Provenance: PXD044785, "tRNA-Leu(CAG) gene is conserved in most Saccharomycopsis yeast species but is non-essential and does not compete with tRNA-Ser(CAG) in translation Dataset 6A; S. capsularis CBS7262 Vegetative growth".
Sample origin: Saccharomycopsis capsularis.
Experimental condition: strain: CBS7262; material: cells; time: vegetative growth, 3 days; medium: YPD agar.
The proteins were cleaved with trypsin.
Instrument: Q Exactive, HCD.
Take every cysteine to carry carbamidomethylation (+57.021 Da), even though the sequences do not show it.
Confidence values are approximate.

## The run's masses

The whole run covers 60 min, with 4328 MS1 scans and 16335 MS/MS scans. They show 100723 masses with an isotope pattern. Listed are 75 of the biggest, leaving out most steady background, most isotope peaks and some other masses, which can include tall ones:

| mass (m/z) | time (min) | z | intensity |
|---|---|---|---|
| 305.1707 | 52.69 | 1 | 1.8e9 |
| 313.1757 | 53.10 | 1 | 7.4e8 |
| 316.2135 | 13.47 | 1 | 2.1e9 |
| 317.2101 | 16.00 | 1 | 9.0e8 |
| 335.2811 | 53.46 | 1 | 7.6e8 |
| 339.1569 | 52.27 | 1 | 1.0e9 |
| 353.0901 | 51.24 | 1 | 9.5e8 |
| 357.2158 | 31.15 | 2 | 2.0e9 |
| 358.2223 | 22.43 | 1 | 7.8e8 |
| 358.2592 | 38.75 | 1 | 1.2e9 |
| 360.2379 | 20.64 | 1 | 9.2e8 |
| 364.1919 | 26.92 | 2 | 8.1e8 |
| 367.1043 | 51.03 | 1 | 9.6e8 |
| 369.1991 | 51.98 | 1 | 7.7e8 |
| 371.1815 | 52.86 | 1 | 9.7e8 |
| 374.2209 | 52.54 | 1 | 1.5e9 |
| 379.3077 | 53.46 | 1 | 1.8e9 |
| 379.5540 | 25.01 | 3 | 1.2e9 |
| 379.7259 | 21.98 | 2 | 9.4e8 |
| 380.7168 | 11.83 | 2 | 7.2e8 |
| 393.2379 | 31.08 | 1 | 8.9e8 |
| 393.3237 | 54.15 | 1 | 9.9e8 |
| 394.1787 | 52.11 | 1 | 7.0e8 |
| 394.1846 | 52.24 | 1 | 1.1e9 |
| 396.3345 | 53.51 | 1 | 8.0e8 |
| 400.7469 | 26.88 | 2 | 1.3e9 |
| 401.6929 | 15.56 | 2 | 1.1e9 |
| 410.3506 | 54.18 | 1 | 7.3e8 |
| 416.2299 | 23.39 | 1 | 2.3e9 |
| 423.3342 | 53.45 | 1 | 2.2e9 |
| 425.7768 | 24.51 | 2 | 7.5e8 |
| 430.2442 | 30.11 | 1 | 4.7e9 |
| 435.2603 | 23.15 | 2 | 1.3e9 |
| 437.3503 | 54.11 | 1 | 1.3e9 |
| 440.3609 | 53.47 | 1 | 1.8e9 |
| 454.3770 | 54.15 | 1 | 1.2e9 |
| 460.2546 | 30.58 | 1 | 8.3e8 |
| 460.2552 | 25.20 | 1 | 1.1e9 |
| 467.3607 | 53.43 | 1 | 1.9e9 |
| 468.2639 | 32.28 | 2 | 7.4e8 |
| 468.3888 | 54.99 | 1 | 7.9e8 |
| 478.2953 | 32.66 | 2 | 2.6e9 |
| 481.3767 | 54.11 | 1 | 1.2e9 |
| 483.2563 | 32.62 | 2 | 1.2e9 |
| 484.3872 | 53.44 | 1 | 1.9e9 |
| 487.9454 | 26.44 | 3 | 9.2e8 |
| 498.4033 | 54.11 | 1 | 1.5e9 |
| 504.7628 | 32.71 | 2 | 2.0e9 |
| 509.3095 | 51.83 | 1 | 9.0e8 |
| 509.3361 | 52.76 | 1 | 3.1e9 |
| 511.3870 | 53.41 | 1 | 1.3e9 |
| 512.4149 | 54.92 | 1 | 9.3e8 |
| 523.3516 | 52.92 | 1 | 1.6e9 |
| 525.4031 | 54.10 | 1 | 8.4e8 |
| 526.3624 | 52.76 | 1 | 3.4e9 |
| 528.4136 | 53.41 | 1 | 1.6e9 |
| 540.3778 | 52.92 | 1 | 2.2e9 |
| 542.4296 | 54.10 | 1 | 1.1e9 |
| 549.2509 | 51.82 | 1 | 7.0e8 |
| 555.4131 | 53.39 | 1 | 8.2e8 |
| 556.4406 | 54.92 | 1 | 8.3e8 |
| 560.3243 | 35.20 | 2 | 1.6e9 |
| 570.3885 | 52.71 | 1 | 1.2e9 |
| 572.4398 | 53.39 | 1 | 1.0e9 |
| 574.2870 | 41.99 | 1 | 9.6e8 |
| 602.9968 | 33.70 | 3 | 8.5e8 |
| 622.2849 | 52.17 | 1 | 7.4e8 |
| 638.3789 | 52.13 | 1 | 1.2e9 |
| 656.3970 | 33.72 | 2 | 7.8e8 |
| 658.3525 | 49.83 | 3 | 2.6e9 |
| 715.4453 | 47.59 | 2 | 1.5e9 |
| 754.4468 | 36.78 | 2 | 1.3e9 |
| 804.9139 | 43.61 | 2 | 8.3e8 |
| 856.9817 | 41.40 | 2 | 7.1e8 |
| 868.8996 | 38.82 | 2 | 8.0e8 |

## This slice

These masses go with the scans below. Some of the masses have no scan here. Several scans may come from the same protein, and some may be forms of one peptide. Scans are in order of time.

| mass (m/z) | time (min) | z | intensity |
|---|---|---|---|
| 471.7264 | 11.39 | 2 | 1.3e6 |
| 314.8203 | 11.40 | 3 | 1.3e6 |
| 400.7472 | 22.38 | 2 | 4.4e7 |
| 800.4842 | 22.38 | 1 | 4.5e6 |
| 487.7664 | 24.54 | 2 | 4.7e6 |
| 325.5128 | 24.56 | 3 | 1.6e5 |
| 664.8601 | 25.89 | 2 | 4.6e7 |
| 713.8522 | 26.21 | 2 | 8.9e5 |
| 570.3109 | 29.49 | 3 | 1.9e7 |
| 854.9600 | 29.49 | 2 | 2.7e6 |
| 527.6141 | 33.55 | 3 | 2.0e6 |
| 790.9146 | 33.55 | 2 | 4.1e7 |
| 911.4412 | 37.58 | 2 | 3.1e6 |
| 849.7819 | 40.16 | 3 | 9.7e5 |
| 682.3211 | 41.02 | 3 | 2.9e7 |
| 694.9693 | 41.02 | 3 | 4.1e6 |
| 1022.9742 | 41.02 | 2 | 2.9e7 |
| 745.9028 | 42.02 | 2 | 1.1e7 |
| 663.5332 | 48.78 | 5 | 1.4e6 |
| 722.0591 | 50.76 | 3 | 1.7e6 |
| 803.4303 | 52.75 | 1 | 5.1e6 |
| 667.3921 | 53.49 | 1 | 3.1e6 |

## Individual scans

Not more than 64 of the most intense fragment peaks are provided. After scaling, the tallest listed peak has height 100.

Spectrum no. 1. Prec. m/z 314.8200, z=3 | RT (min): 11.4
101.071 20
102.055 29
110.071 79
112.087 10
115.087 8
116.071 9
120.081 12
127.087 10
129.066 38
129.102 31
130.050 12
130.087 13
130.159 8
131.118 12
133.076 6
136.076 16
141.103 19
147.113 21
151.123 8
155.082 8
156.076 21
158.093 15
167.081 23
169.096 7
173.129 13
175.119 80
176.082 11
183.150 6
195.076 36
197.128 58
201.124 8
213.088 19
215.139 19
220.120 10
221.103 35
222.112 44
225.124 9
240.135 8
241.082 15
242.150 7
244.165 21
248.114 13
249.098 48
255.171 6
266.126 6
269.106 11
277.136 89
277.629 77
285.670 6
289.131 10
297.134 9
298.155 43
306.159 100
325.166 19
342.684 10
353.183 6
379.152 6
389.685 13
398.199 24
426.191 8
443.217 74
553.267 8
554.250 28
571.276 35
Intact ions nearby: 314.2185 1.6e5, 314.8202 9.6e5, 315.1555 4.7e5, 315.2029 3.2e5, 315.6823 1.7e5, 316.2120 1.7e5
Peak annotations:
175.119 y1+
306.159 y2+
443.217 y3+
222.112 y3++
571.276 y4+
342.684 y5++
158.093 y1-NH3+
289.131 y2-NH3+
426.191 y3-NH3+
553.267 y4-H2O+
554.250 y4-NH3+
277.629 y4-NH3++
398.199 y6-H2O++
241.082 b2-H2O+
102.055 a1+
242.150 int IQ
266.126 int QH
269.106 int HM
101.071 immonium Q
110.071 immonium H
112.087 immonium R-NH3
Likeliest peptide: EEIQHMR (confidence 99%)
Source protein: Pyruvate dehydrogenase E1 component subunit alpha (DASC09_014810, A0AAV5QHQ6, Saccharomycopsis crataegensis)

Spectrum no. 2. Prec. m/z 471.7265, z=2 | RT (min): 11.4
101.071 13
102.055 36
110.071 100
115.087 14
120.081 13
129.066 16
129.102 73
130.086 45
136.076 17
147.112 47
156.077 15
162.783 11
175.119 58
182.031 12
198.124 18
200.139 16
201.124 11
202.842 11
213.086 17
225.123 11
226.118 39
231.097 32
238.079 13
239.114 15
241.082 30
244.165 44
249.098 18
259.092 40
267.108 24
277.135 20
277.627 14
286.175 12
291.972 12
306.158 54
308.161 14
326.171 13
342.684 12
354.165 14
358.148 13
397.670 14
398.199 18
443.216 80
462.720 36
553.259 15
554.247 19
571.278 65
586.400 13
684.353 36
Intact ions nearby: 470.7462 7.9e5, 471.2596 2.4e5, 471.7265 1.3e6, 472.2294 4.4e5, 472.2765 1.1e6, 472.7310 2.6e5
Same neutral mass as scan 1, in a different charge state and at about the same time. Shared peaks include that scan's y1+, y2+, y3+, y4+ and y5++.
Peak annotations:
175.119 y1+
306.158 y2+
443.216 y3+
571.278 y4+
684.353 y5+
342.684 y5++
259.092 b2+
554.247 y4-NH3+
277.627 y4-NH3++
398.199 y6-H2O++
241.082 b2-H2O+
354.165 b3-H2O+
102.055 a1+
231.097 a2+
462.720 parent-H2O++
101.071 immonium Q
110.071 immonium H
Likeliest peptide: EEIQHMR (confidence 95%)
Source protein: Pyruvate dehydrogenase E1 component subunit alpha (DASC09_014810, A0AAV5QHQ6, Saccharomycopsis crataegensis)

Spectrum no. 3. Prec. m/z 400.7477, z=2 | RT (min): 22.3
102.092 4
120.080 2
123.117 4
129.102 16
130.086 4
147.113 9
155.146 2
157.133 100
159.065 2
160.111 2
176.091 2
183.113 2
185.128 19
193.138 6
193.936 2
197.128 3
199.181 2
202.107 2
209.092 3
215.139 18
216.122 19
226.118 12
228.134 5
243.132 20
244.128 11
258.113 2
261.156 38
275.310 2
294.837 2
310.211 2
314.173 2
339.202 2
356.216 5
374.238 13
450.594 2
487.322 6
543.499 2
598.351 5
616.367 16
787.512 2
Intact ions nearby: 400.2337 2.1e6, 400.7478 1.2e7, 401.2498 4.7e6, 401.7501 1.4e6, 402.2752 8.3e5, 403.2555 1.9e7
Peak annotations:
147.113 y1+
261.156 y2+
374.238 y3+
487.322 y4+
616.367 y5+
185.128 b2+
314.173 b3+
129.102 y1-H2O+
130.086 y1-NH3+
244.128 y2-NH3+
598.351 y5-H2O+
157.133 a2+
215.139 int LE-CO
228.134 int IN
243.132 int LE
356.216 int LEL
Likeliest peptide: ALELINK (confidence 85%); alternatively another sequence or form (confidence 15%)
Source protein: Acetyl-CoA hydrolase (DASC09_011680, A0AAV5QG76, Saccharomycopsis crataegensis)

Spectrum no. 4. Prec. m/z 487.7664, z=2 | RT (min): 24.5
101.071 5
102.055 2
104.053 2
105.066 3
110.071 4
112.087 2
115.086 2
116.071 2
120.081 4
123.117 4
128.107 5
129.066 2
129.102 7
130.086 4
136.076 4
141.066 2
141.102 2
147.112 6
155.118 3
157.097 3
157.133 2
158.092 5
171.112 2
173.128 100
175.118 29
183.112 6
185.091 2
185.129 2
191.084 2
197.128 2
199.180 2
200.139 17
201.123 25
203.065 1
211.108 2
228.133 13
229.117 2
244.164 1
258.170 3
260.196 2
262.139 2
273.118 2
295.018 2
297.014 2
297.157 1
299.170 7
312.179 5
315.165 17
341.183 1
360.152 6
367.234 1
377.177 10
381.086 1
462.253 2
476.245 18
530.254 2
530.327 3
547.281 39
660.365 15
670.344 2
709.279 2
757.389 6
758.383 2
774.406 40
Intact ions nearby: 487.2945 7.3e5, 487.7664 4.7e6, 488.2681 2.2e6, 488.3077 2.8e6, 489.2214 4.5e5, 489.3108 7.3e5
Peak annotations:
175.118 y1+
377.177 y3+
476.245 y4+
547.281 y5+
660.365 y6+
774.406 y7+
201.123 b2+
315.165 b3+
158.092 y1-NH3+
273.118 y2-NH3+
360.152 y3-NH3+
530.254 y5-NH3+
183.112 b2-H2O+
297.157 b3-H2O+
173.128 a2+
157.133 int LA-CO
171.112 int AV
185.129 int LA
200.139 int IN-CO
203.065 int SD
228.133 int IN
299.170 int NLA
112.087 immonium R-NH3
Likeliest peptide: SINLAVSDR (confidence 99%)
Source protein: Kynurenine 3-monooxygenase (BNA4, A0AAV5QUL6, Saccharomycopsis crataegensis)

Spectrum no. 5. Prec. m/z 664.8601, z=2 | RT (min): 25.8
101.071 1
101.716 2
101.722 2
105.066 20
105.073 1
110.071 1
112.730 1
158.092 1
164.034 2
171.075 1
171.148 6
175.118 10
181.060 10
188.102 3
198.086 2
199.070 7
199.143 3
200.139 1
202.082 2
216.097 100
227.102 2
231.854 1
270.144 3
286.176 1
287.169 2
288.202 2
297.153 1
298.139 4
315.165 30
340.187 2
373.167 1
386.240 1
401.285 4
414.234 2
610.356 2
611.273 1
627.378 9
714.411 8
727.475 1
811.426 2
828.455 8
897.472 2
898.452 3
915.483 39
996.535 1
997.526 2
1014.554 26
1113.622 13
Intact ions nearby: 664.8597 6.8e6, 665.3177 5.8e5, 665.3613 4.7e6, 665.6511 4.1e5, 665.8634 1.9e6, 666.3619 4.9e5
Peak annotations:
175.118 y1+
288.202 y2+
401.285 y3+
627.378 y5+
714.411 y6+
828.455 y7+
915.483 y8+
1014.554 y9+
1113.622 y10+
216.097 b2+
315.165 b3+
414.234 b4+
158.092 y1-NH3+
610.356 y5-NH3+
811.426 y7-NH3+
897.472 y8-H2O+
898.452 y8-NH3+
996.535 y9-H2O+
997.526 y9-NH3+
198.086 b2-H2O+
199.070 b2-NH3+
297.153 b3-H2O+
298.139 b3-NH3+
188.102 a2+
287.169 a3+
386.240 a4+
171.148 int VV-CO
199.143 int VV
202.082 int SN
227.102 int PE
286.176 int VVS
340.187 int PEI
101.071 immonium Q
Likeliest peptide: SQVVSNSPEIIR (confidence 99%)
Source protein: Acetyl-CoA hydrolase (DASC09_011680, A0AAV5QG76, Saccharomycopsis crataegensis)

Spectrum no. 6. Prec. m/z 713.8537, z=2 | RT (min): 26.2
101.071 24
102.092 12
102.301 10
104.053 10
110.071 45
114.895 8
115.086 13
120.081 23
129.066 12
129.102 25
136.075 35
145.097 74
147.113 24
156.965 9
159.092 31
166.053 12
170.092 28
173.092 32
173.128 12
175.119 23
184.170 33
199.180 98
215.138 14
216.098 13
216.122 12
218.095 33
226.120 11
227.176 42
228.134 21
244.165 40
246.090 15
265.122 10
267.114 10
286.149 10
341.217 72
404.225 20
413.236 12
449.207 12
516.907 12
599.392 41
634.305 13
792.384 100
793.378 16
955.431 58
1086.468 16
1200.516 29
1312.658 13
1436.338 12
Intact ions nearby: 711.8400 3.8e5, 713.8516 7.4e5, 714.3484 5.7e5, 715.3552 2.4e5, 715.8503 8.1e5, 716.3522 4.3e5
Peak annotations:
175.119 y1+
404.225 y3+
634.305 y5+
792.384 y7+
955.431 y8+
1086.468 y9+
1200.516 y10+
227.176 b2+
341.217 b3+
793.378 b7+
286.149 y2-NH3+
199.180 a2+
218.095 int NM-CO
228.134 int IN
246.090 int NM
101.071 immonium Q
104.053 immonium M
136.075 immonium Y
Likeliest peptide: IINMYGTTETQR (confidence 99%)
Source protein: Alpha-aminoadipate reductase (DASC09_018880, A0AAV5QI91, Saccharomycopsis crataegensis)

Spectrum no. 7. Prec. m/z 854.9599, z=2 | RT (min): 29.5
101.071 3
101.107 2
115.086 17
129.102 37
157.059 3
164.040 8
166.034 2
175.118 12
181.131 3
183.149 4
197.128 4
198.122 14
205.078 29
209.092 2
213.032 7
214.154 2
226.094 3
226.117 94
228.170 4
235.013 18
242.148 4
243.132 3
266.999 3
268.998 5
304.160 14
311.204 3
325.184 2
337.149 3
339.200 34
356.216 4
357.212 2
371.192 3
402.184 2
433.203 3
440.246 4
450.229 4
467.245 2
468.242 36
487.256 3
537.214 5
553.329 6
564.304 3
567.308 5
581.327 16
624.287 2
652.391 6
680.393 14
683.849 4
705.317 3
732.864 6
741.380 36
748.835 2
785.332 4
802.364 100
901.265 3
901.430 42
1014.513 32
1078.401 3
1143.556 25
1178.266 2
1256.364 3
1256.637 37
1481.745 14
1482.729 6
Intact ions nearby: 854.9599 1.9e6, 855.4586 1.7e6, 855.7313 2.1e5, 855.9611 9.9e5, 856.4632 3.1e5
Peak annotations:
175.118 y1+
304.160 y2+
433.203 y3+
705.317 y6+
802.364 y7+
901.430 y8+
1014.513 y9+
1143.556 y10+
1256.637 y11+
1481.745 y13+
741.380 y13++
228.170 b2+
785.332 y7-NH3+
683.849 y12-H2O++
732.864 y13-NH3++
101.107 a1+
197.128 int VP
198.122 int PQ-CO
214.154 int QL-CO
226.117 int PQ
242.148 int QL
243.132 int LE
325.184 int VPQ
339.200 int PQL
356.216 int LEI
371.192 int QLE
468.242 int PQLE
581.327 int PQLEI
680.393 int PQLEIV
101.071 immonium Q
Likeliest peptide: KVPQLEIVPNSAEER (confidence 99%)
Source protein: Alpha-S1-casein (CSN1S1, P02662, Bos taurus), a common contaminant

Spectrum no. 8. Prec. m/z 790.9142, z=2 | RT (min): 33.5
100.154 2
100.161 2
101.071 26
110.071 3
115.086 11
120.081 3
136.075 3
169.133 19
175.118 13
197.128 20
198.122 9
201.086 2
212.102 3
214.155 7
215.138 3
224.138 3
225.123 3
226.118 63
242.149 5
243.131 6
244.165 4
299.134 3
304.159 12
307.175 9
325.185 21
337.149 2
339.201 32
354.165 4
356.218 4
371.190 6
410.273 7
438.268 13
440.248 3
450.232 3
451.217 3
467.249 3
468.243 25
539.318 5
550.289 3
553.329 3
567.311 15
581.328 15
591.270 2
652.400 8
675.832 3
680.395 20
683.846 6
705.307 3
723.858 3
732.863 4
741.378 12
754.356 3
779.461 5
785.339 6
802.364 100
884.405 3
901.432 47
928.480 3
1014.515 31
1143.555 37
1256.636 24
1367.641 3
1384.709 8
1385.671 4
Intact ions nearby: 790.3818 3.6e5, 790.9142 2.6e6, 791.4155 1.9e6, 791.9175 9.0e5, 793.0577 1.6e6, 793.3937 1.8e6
Against scan 7, this peptide measures about 128.09 Da lighter. Recurring here: that scan's y2+, y6+, y7+, y8+, y9+, y10+, y11+ and y13++.
Peak annotations:
175.118 y1+
304.159 y2+
591.270 y5+
705.307 y6+
802.364 y7+
901.432 y8+
451.217 y8++
1014.515 y9+
1143.555 y10+
1256.636 y11+
1384.709 y12+
741.378 y13++
197.128 b2+
325.185 b3+
438.268 b4+
567.311 b5+
680.395 b6+
779.461 b7+
785.339 y7-NH3+
884.405 y8-NH3+
683.846 y12-H2O++
732.863 y13-NH3++
307.175 b3-H2O+
550.289 b5-NH3+
169.133 a2+
410.273 a4+
539.318 a5+
652.400 a6+
198.122 int PQ-CO
201.086 int AE
212.102 int PN
214.155 int QL-CO
215.138 int LE-CO
225.123 int LE-H2O
226.118 int PQ
242.149 int QL
243.131 int LE
299.134 int PNS
339.201 int PQL
356.218 int LEI
371.190 int QLE
468.243 int PQLE
581.328 int PQLEI
101.071 immonium Q
Likeliest peptide: VPQLEIVPNSAEER (confidence 99%)
Source protein: Alpha-S1-casein (CSN1S1, P02662, Bos taurus), a common contaminant

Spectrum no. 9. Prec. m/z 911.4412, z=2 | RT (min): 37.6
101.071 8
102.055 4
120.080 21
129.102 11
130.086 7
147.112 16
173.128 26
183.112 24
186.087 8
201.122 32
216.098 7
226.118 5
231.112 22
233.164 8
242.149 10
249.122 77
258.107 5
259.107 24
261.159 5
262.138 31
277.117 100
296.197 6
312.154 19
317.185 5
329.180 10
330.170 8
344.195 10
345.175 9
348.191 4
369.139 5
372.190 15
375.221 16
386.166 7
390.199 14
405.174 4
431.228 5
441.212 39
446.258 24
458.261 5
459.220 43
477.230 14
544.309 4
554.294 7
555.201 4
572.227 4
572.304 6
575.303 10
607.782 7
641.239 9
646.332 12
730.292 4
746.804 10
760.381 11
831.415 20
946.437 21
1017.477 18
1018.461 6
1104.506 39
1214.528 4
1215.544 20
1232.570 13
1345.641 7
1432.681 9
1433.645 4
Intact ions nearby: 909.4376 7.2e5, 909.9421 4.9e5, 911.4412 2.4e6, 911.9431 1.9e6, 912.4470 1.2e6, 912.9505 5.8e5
Peak annotations:
147.112 y1+
201.122 b2+
1104.506 b10+
1232.570 b11+
129.102 y1-H2O+
130.086 y1-NH3+
183.112 b2-H2O+
1215.544 b11-NH3+
607.782 b11-H2O++
173.128 a2+
101.071 immonium Q
102.055 immonium E
Likeliest peptide: TVGYTNHTVMQEALEK selected as M+1 (confidence 45%); alternatively QSLDKEPGNTSTSMGAAK (confidence 10%); alternatively another sequence or form (confidence 45%)
More than one sequence is compatible with the scan.
Source protein: Alpha-1,4 glucan phosphorylase (DASC09_044860, A0AAV5QRJ4, Saccharomycopsis crataegensis), if the peptide is right

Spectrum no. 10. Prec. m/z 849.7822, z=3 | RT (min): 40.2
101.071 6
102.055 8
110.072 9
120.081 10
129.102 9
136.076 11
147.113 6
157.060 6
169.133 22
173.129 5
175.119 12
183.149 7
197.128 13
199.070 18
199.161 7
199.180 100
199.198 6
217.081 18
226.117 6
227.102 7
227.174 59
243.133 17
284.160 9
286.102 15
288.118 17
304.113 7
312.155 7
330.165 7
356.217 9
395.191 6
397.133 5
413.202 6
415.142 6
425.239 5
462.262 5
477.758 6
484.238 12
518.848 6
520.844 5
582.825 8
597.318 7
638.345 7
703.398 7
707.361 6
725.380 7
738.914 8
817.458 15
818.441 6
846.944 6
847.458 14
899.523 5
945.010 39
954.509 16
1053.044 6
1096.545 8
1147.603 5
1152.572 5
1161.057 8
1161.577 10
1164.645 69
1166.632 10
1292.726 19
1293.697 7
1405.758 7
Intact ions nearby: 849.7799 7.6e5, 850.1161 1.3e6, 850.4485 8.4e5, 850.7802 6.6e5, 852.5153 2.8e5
Peak annotations: none made
Likeliest peptide: no confident match

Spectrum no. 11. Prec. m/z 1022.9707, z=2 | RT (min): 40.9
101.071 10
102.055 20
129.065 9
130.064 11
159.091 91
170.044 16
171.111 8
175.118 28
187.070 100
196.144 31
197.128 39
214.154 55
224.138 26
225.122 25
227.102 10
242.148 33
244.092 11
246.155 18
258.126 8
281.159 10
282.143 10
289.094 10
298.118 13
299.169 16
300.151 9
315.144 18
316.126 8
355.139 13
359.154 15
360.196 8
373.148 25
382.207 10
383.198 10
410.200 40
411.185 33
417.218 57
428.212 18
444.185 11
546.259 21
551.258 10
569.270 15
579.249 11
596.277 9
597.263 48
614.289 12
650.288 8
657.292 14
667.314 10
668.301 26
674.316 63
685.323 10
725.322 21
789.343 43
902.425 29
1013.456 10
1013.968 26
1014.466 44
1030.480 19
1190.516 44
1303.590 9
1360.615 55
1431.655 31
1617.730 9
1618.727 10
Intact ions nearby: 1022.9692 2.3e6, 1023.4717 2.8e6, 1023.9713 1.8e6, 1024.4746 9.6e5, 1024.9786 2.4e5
Peak annotations:
175.118 y1+
246.155 y2+
360.196 y3+
417.218 y4+
546.259 y5+
674.316 y6+
789.343 y7+
902.425 y8+
1030.480 y9+
1190.516 y10+
1303.590 y11+
1360.615 y12+
1431.655 y13+
1617.730 y14+
242.148 b2+
299.169 b3+
428.212 b4+
614.289 b5+
685.323 b6+
657.292 y6-NH3+
1013.456 y9-NH3+
224.138 b2-H2O+
225.122 b2-NH3+
281.159 b3-H2O+
282.143 b3-NH3+
410.200 b4-H2O+
411.185 b4-NH3+
596.277 b5-H2O+
597.263 b5-NH3+
667.314 b6-H2O+
668.301 b6-NH3+
725.322 b7-NH3+
101.071 a1+
214.154 a2+
1013.968 parent-H2O++
1014.466 parent-NH3++
129.065 int AG
171.111 int LG
187.070 int GE
244.092 int DQ
289.094 int CQ
298.118 int EW-H2O
315.144 int WAG
316.126 int EW
355.139 int GEW-H2O
373.148 int GEW
444.185 int GEWA
102.055 immonium E
159.091 immonium W
1618.727 y14+ isotope
Likeliest peptide: QLGEWAGLCQLDQEGNAR (confidence 99%)
Source protein: 40S ribosomal protein S12 (DASC09_016530, A0AAV5QHS4, Saccharomycopsis crataegensis)

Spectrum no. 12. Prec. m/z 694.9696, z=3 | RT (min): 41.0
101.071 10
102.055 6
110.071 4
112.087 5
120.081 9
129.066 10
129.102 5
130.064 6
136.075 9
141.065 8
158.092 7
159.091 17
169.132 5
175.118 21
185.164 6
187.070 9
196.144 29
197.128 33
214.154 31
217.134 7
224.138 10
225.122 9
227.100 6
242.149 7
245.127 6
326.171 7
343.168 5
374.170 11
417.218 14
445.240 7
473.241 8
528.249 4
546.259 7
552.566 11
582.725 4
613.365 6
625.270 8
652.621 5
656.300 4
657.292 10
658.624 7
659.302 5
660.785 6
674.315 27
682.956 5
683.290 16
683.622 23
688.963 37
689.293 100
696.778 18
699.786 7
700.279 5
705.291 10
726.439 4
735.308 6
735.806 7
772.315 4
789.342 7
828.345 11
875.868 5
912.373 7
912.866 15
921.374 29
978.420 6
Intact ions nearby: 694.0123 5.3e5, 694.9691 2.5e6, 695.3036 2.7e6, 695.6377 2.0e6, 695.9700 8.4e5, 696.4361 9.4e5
Peak annotations:
175.118 y1+
417.218 y4+
546.259 y5+
674.315 y6+
699.786 y12++
735.308 y13++
828.345 y14++
921.374 y16++
242.149 b2+
158.092 y1-NH3+
343.168 y3-NH3+
528.249 y5-H2O+
656.300 y6-H2O+
657.292 y6-NH3+
912.373 y16-H2O++
912.866 y16-NH3++
224.138 b2-H2O+
225.122 b2-NH3+
101.071 a1+
214.154 a2+
688.963 parent-H2O+++
689.293 parent-NH3+++
129.066 int AG
187.070 int GE
102.055 immonium E
112.087 immonium R-NH3
159.091 immonium W
735.806 y13++ isotope
Likeliest peptide: QLGEWAGLCQLDQEGNAR with a calcium ion in place of two protons (+37.947 Da) (unlocalised) (confidence 40%); alternatively another sequence or form (confidence 60%)
Source protein: 40S ribosomal protein S12 (DASC09_016530, A0AAV5QHS4, Saccharomycopsis crataegensis), if the peptide is right

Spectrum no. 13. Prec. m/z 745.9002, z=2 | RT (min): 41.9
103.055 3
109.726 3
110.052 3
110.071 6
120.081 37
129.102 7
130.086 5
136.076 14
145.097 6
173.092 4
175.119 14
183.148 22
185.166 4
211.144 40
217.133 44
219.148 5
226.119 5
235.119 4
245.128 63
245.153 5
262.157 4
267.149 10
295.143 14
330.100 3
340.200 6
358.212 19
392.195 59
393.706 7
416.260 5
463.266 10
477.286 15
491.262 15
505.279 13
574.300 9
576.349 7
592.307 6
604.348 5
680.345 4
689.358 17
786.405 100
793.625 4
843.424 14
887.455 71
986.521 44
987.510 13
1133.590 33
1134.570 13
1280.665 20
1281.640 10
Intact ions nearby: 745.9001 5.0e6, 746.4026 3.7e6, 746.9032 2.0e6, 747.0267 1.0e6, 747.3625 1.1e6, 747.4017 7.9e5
Peak annotations:
175.119 y1+
689.358 y6+
786.405 y7+
393.706 y7++
887.455 y8+
986.521 y9+
1133.590 y10+
1280.665 y11+
211.144 b2+
358.212 b3+
505.279 b4+
604.348 b5+
340.200 b3-H2O+
183.148 a2+
477.286 a4+
576.349 a5+
217.133 int PF-CO
245.128 int PF
267.149 int FF-CO
295.143 int FF
392.195 int PFF
491.262 int PFFV
592.307 int PFFVT
120.081 immonium F
Likeliest peptide: IPFFVTPGSE[+14.0157]QVR (confidence 35%); alternatively another sequence or form (confidence 65%)
Source protein: Aconitate hydratase, mitochondrial (DASC09_047590, A0AAV5QRQ2, Saccharomycopsis crataegensis), if the peptide is right

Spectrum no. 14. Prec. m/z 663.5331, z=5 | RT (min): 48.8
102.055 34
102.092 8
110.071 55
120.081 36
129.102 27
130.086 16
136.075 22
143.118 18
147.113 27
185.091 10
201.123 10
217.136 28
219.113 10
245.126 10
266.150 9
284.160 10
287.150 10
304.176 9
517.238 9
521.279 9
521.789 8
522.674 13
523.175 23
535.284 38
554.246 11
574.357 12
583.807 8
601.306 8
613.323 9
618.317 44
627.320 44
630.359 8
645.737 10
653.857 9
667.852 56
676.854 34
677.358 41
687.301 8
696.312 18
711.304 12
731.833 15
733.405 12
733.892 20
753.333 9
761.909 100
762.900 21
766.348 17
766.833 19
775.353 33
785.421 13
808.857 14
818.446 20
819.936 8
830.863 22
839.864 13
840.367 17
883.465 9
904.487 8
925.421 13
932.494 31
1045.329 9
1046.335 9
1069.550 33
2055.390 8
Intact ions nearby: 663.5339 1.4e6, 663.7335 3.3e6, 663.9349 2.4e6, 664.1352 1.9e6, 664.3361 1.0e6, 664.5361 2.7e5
Peak annotations:
147.113 y1+
574.357 y5+
696.312 y12++
731.833 y13++
775.353 y14++
839.864 y15++
304.176 b2+
601.306 b5+
785.421 b7+
932.494 b8+
1069.550 b9+
535.284 b9++
583.807 b10++
627.320 b11++
676.854 b12++
733.405 b13++
761.909 b14++
818.446 b15++
129.102 y1-H2O+
130.086 y1-NH3+
687.301 y12-H2O++
766.348 y14-H2O++
766.833 y14-NH3++
830.863 y15-H2O++
287.150 b2-NH3+
618.317 b11-H2O++
667.852 b12-H2O++
185.091 int PS
201.123 int SI
266.150 int PSV-H2O
284.160 int PSV
102.055 immonium E
110.071 immonium H
120.081 immonium F
136.075 immonium Y
677.358 b12++ isotope
840.367 y15++ isotope
Likeliest peptide: FRAPEALFHPSVLGLESAGIDETTYNSILK and a calcium ion in place of two protons (+37.947 Da), position not fixed by the fragments (confidence 90%)
Source protein: Actin (act1, Q9P3W8, Saccharomycopsis capsularis)

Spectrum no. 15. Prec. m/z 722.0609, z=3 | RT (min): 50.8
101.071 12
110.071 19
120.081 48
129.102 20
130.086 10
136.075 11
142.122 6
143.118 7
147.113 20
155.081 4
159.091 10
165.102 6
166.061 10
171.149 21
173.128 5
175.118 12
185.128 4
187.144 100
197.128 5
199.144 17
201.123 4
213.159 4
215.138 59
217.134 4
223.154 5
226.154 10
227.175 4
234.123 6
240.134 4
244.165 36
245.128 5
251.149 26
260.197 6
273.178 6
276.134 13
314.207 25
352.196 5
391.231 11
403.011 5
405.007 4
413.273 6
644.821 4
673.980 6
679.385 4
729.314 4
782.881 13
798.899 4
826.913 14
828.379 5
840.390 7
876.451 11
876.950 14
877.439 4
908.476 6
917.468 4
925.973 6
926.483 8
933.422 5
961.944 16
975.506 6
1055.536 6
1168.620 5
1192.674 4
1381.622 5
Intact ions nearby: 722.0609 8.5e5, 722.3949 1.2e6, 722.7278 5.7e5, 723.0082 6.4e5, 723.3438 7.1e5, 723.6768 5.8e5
Peak annotations: none made
Likeliest peptide: unknown

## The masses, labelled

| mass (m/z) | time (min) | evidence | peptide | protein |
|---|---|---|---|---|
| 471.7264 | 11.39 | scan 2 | EEIQHMR | Pyruvate dehydrogenase E1 component subunit alpha (A0AAV5QHQ6) |
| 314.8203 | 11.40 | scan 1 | EEIQHMR | Pyruvate dehydrogenase E1 component subunit alpha (A0AAV5QHQ6) |
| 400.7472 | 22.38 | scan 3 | ALELINK | Acetyl-CoA hydrolase (A0AAV5QG76) |
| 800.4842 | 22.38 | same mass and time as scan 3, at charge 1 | ALELINK | Acetyl-CoA hydrolase (A0AAV5QG76) |
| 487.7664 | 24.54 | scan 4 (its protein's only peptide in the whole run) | SINLAVSDR | BNA4 (rests on one peptide) |
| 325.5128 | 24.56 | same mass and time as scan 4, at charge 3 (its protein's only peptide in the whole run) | SINLAVSDR | BNA4 (rests on one peptide) |
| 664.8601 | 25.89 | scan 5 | SQVVSNSPEIIR | Acetyl-CoA hydrolase (A0AAV5QG76) |
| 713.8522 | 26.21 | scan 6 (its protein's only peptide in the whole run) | IINMYGTTETQR | Alpha-aminoadipate reductase (A0AAV5QI91) (rests on one peptide) |
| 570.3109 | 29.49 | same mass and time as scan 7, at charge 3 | KVPQLEIVPNSAEER | CSN1S1 of Bos taurus, a contaminant |
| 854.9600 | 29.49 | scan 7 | KVPQLEIVPNSAEER | CSN1S1 of Bos taurus, a contaminant |
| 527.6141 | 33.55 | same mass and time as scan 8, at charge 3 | VPQLEIVPNSAEER | CSN1S1 of Bos taurus, a contaminant |
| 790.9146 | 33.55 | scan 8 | VPQLEIVPNSAEER | CSN1S1 of Bos taurus, a contaminant |
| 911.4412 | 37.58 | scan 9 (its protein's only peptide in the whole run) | TVGYTNHTVMQEALEK selected as M+1 (only a guess) | Alpha-1,4 glucan phosphorylase (A0AAV5QRJ4), if the peptide is right (rests on one peptide) |
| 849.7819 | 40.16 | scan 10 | unknown | - |
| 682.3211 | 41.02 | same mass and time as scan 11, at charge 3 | QLGEWAGLCQLDQEGNAR | 40S ribosomal protein S12 (A0AAV5QHS4) |
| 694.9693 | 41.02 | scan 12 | QLGEWAGLCQLDQEGNAR + a calcium ion in place of two protons (+37.947 Da) (site open) (only a guess) | 40S ribosomal protein S12 (A0AAV5QHS4), if the peptide is right |
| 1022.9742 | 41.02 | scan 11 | QLGEWAGLCQLDQEGNAR | 40S ribosomal protein S12 (A0AAV5QHS4) |
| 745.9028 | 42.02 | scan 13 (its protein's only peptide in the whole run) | IPFFVTPGSE[+14.0157]QVR (only a guess) | Aconitate hydratase, mitochondrial (A0AAV5QRQ2), if the peptide is right (rests on one peptide) |
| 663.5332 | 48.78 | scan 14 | FRAPEALFHPSVLGLESAGIDETTYNSILK with a calcium ion in place of two protons (+37.947 Da) (unlocalised) | act1 |
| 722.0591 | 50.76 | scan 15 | unknown | - |
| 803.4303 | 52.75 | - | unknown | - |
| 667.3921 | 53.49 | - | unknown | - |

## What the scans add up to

- Scans 3 and 5: 2 peptides of Acetyl-CoA hydrolase (DASC09_011680, A0AAV5QG76, Saccharomycopsis crataegensis). These scans cover residues 347-358 and 459-465 of its 523 residues.
- Scans 7 and 8: 2 peptides of Alpha-S1-casein (CSN1S1, P02662, Bos taurus), a common contaminant. These scans cover residues 120-134 of its 214 residues.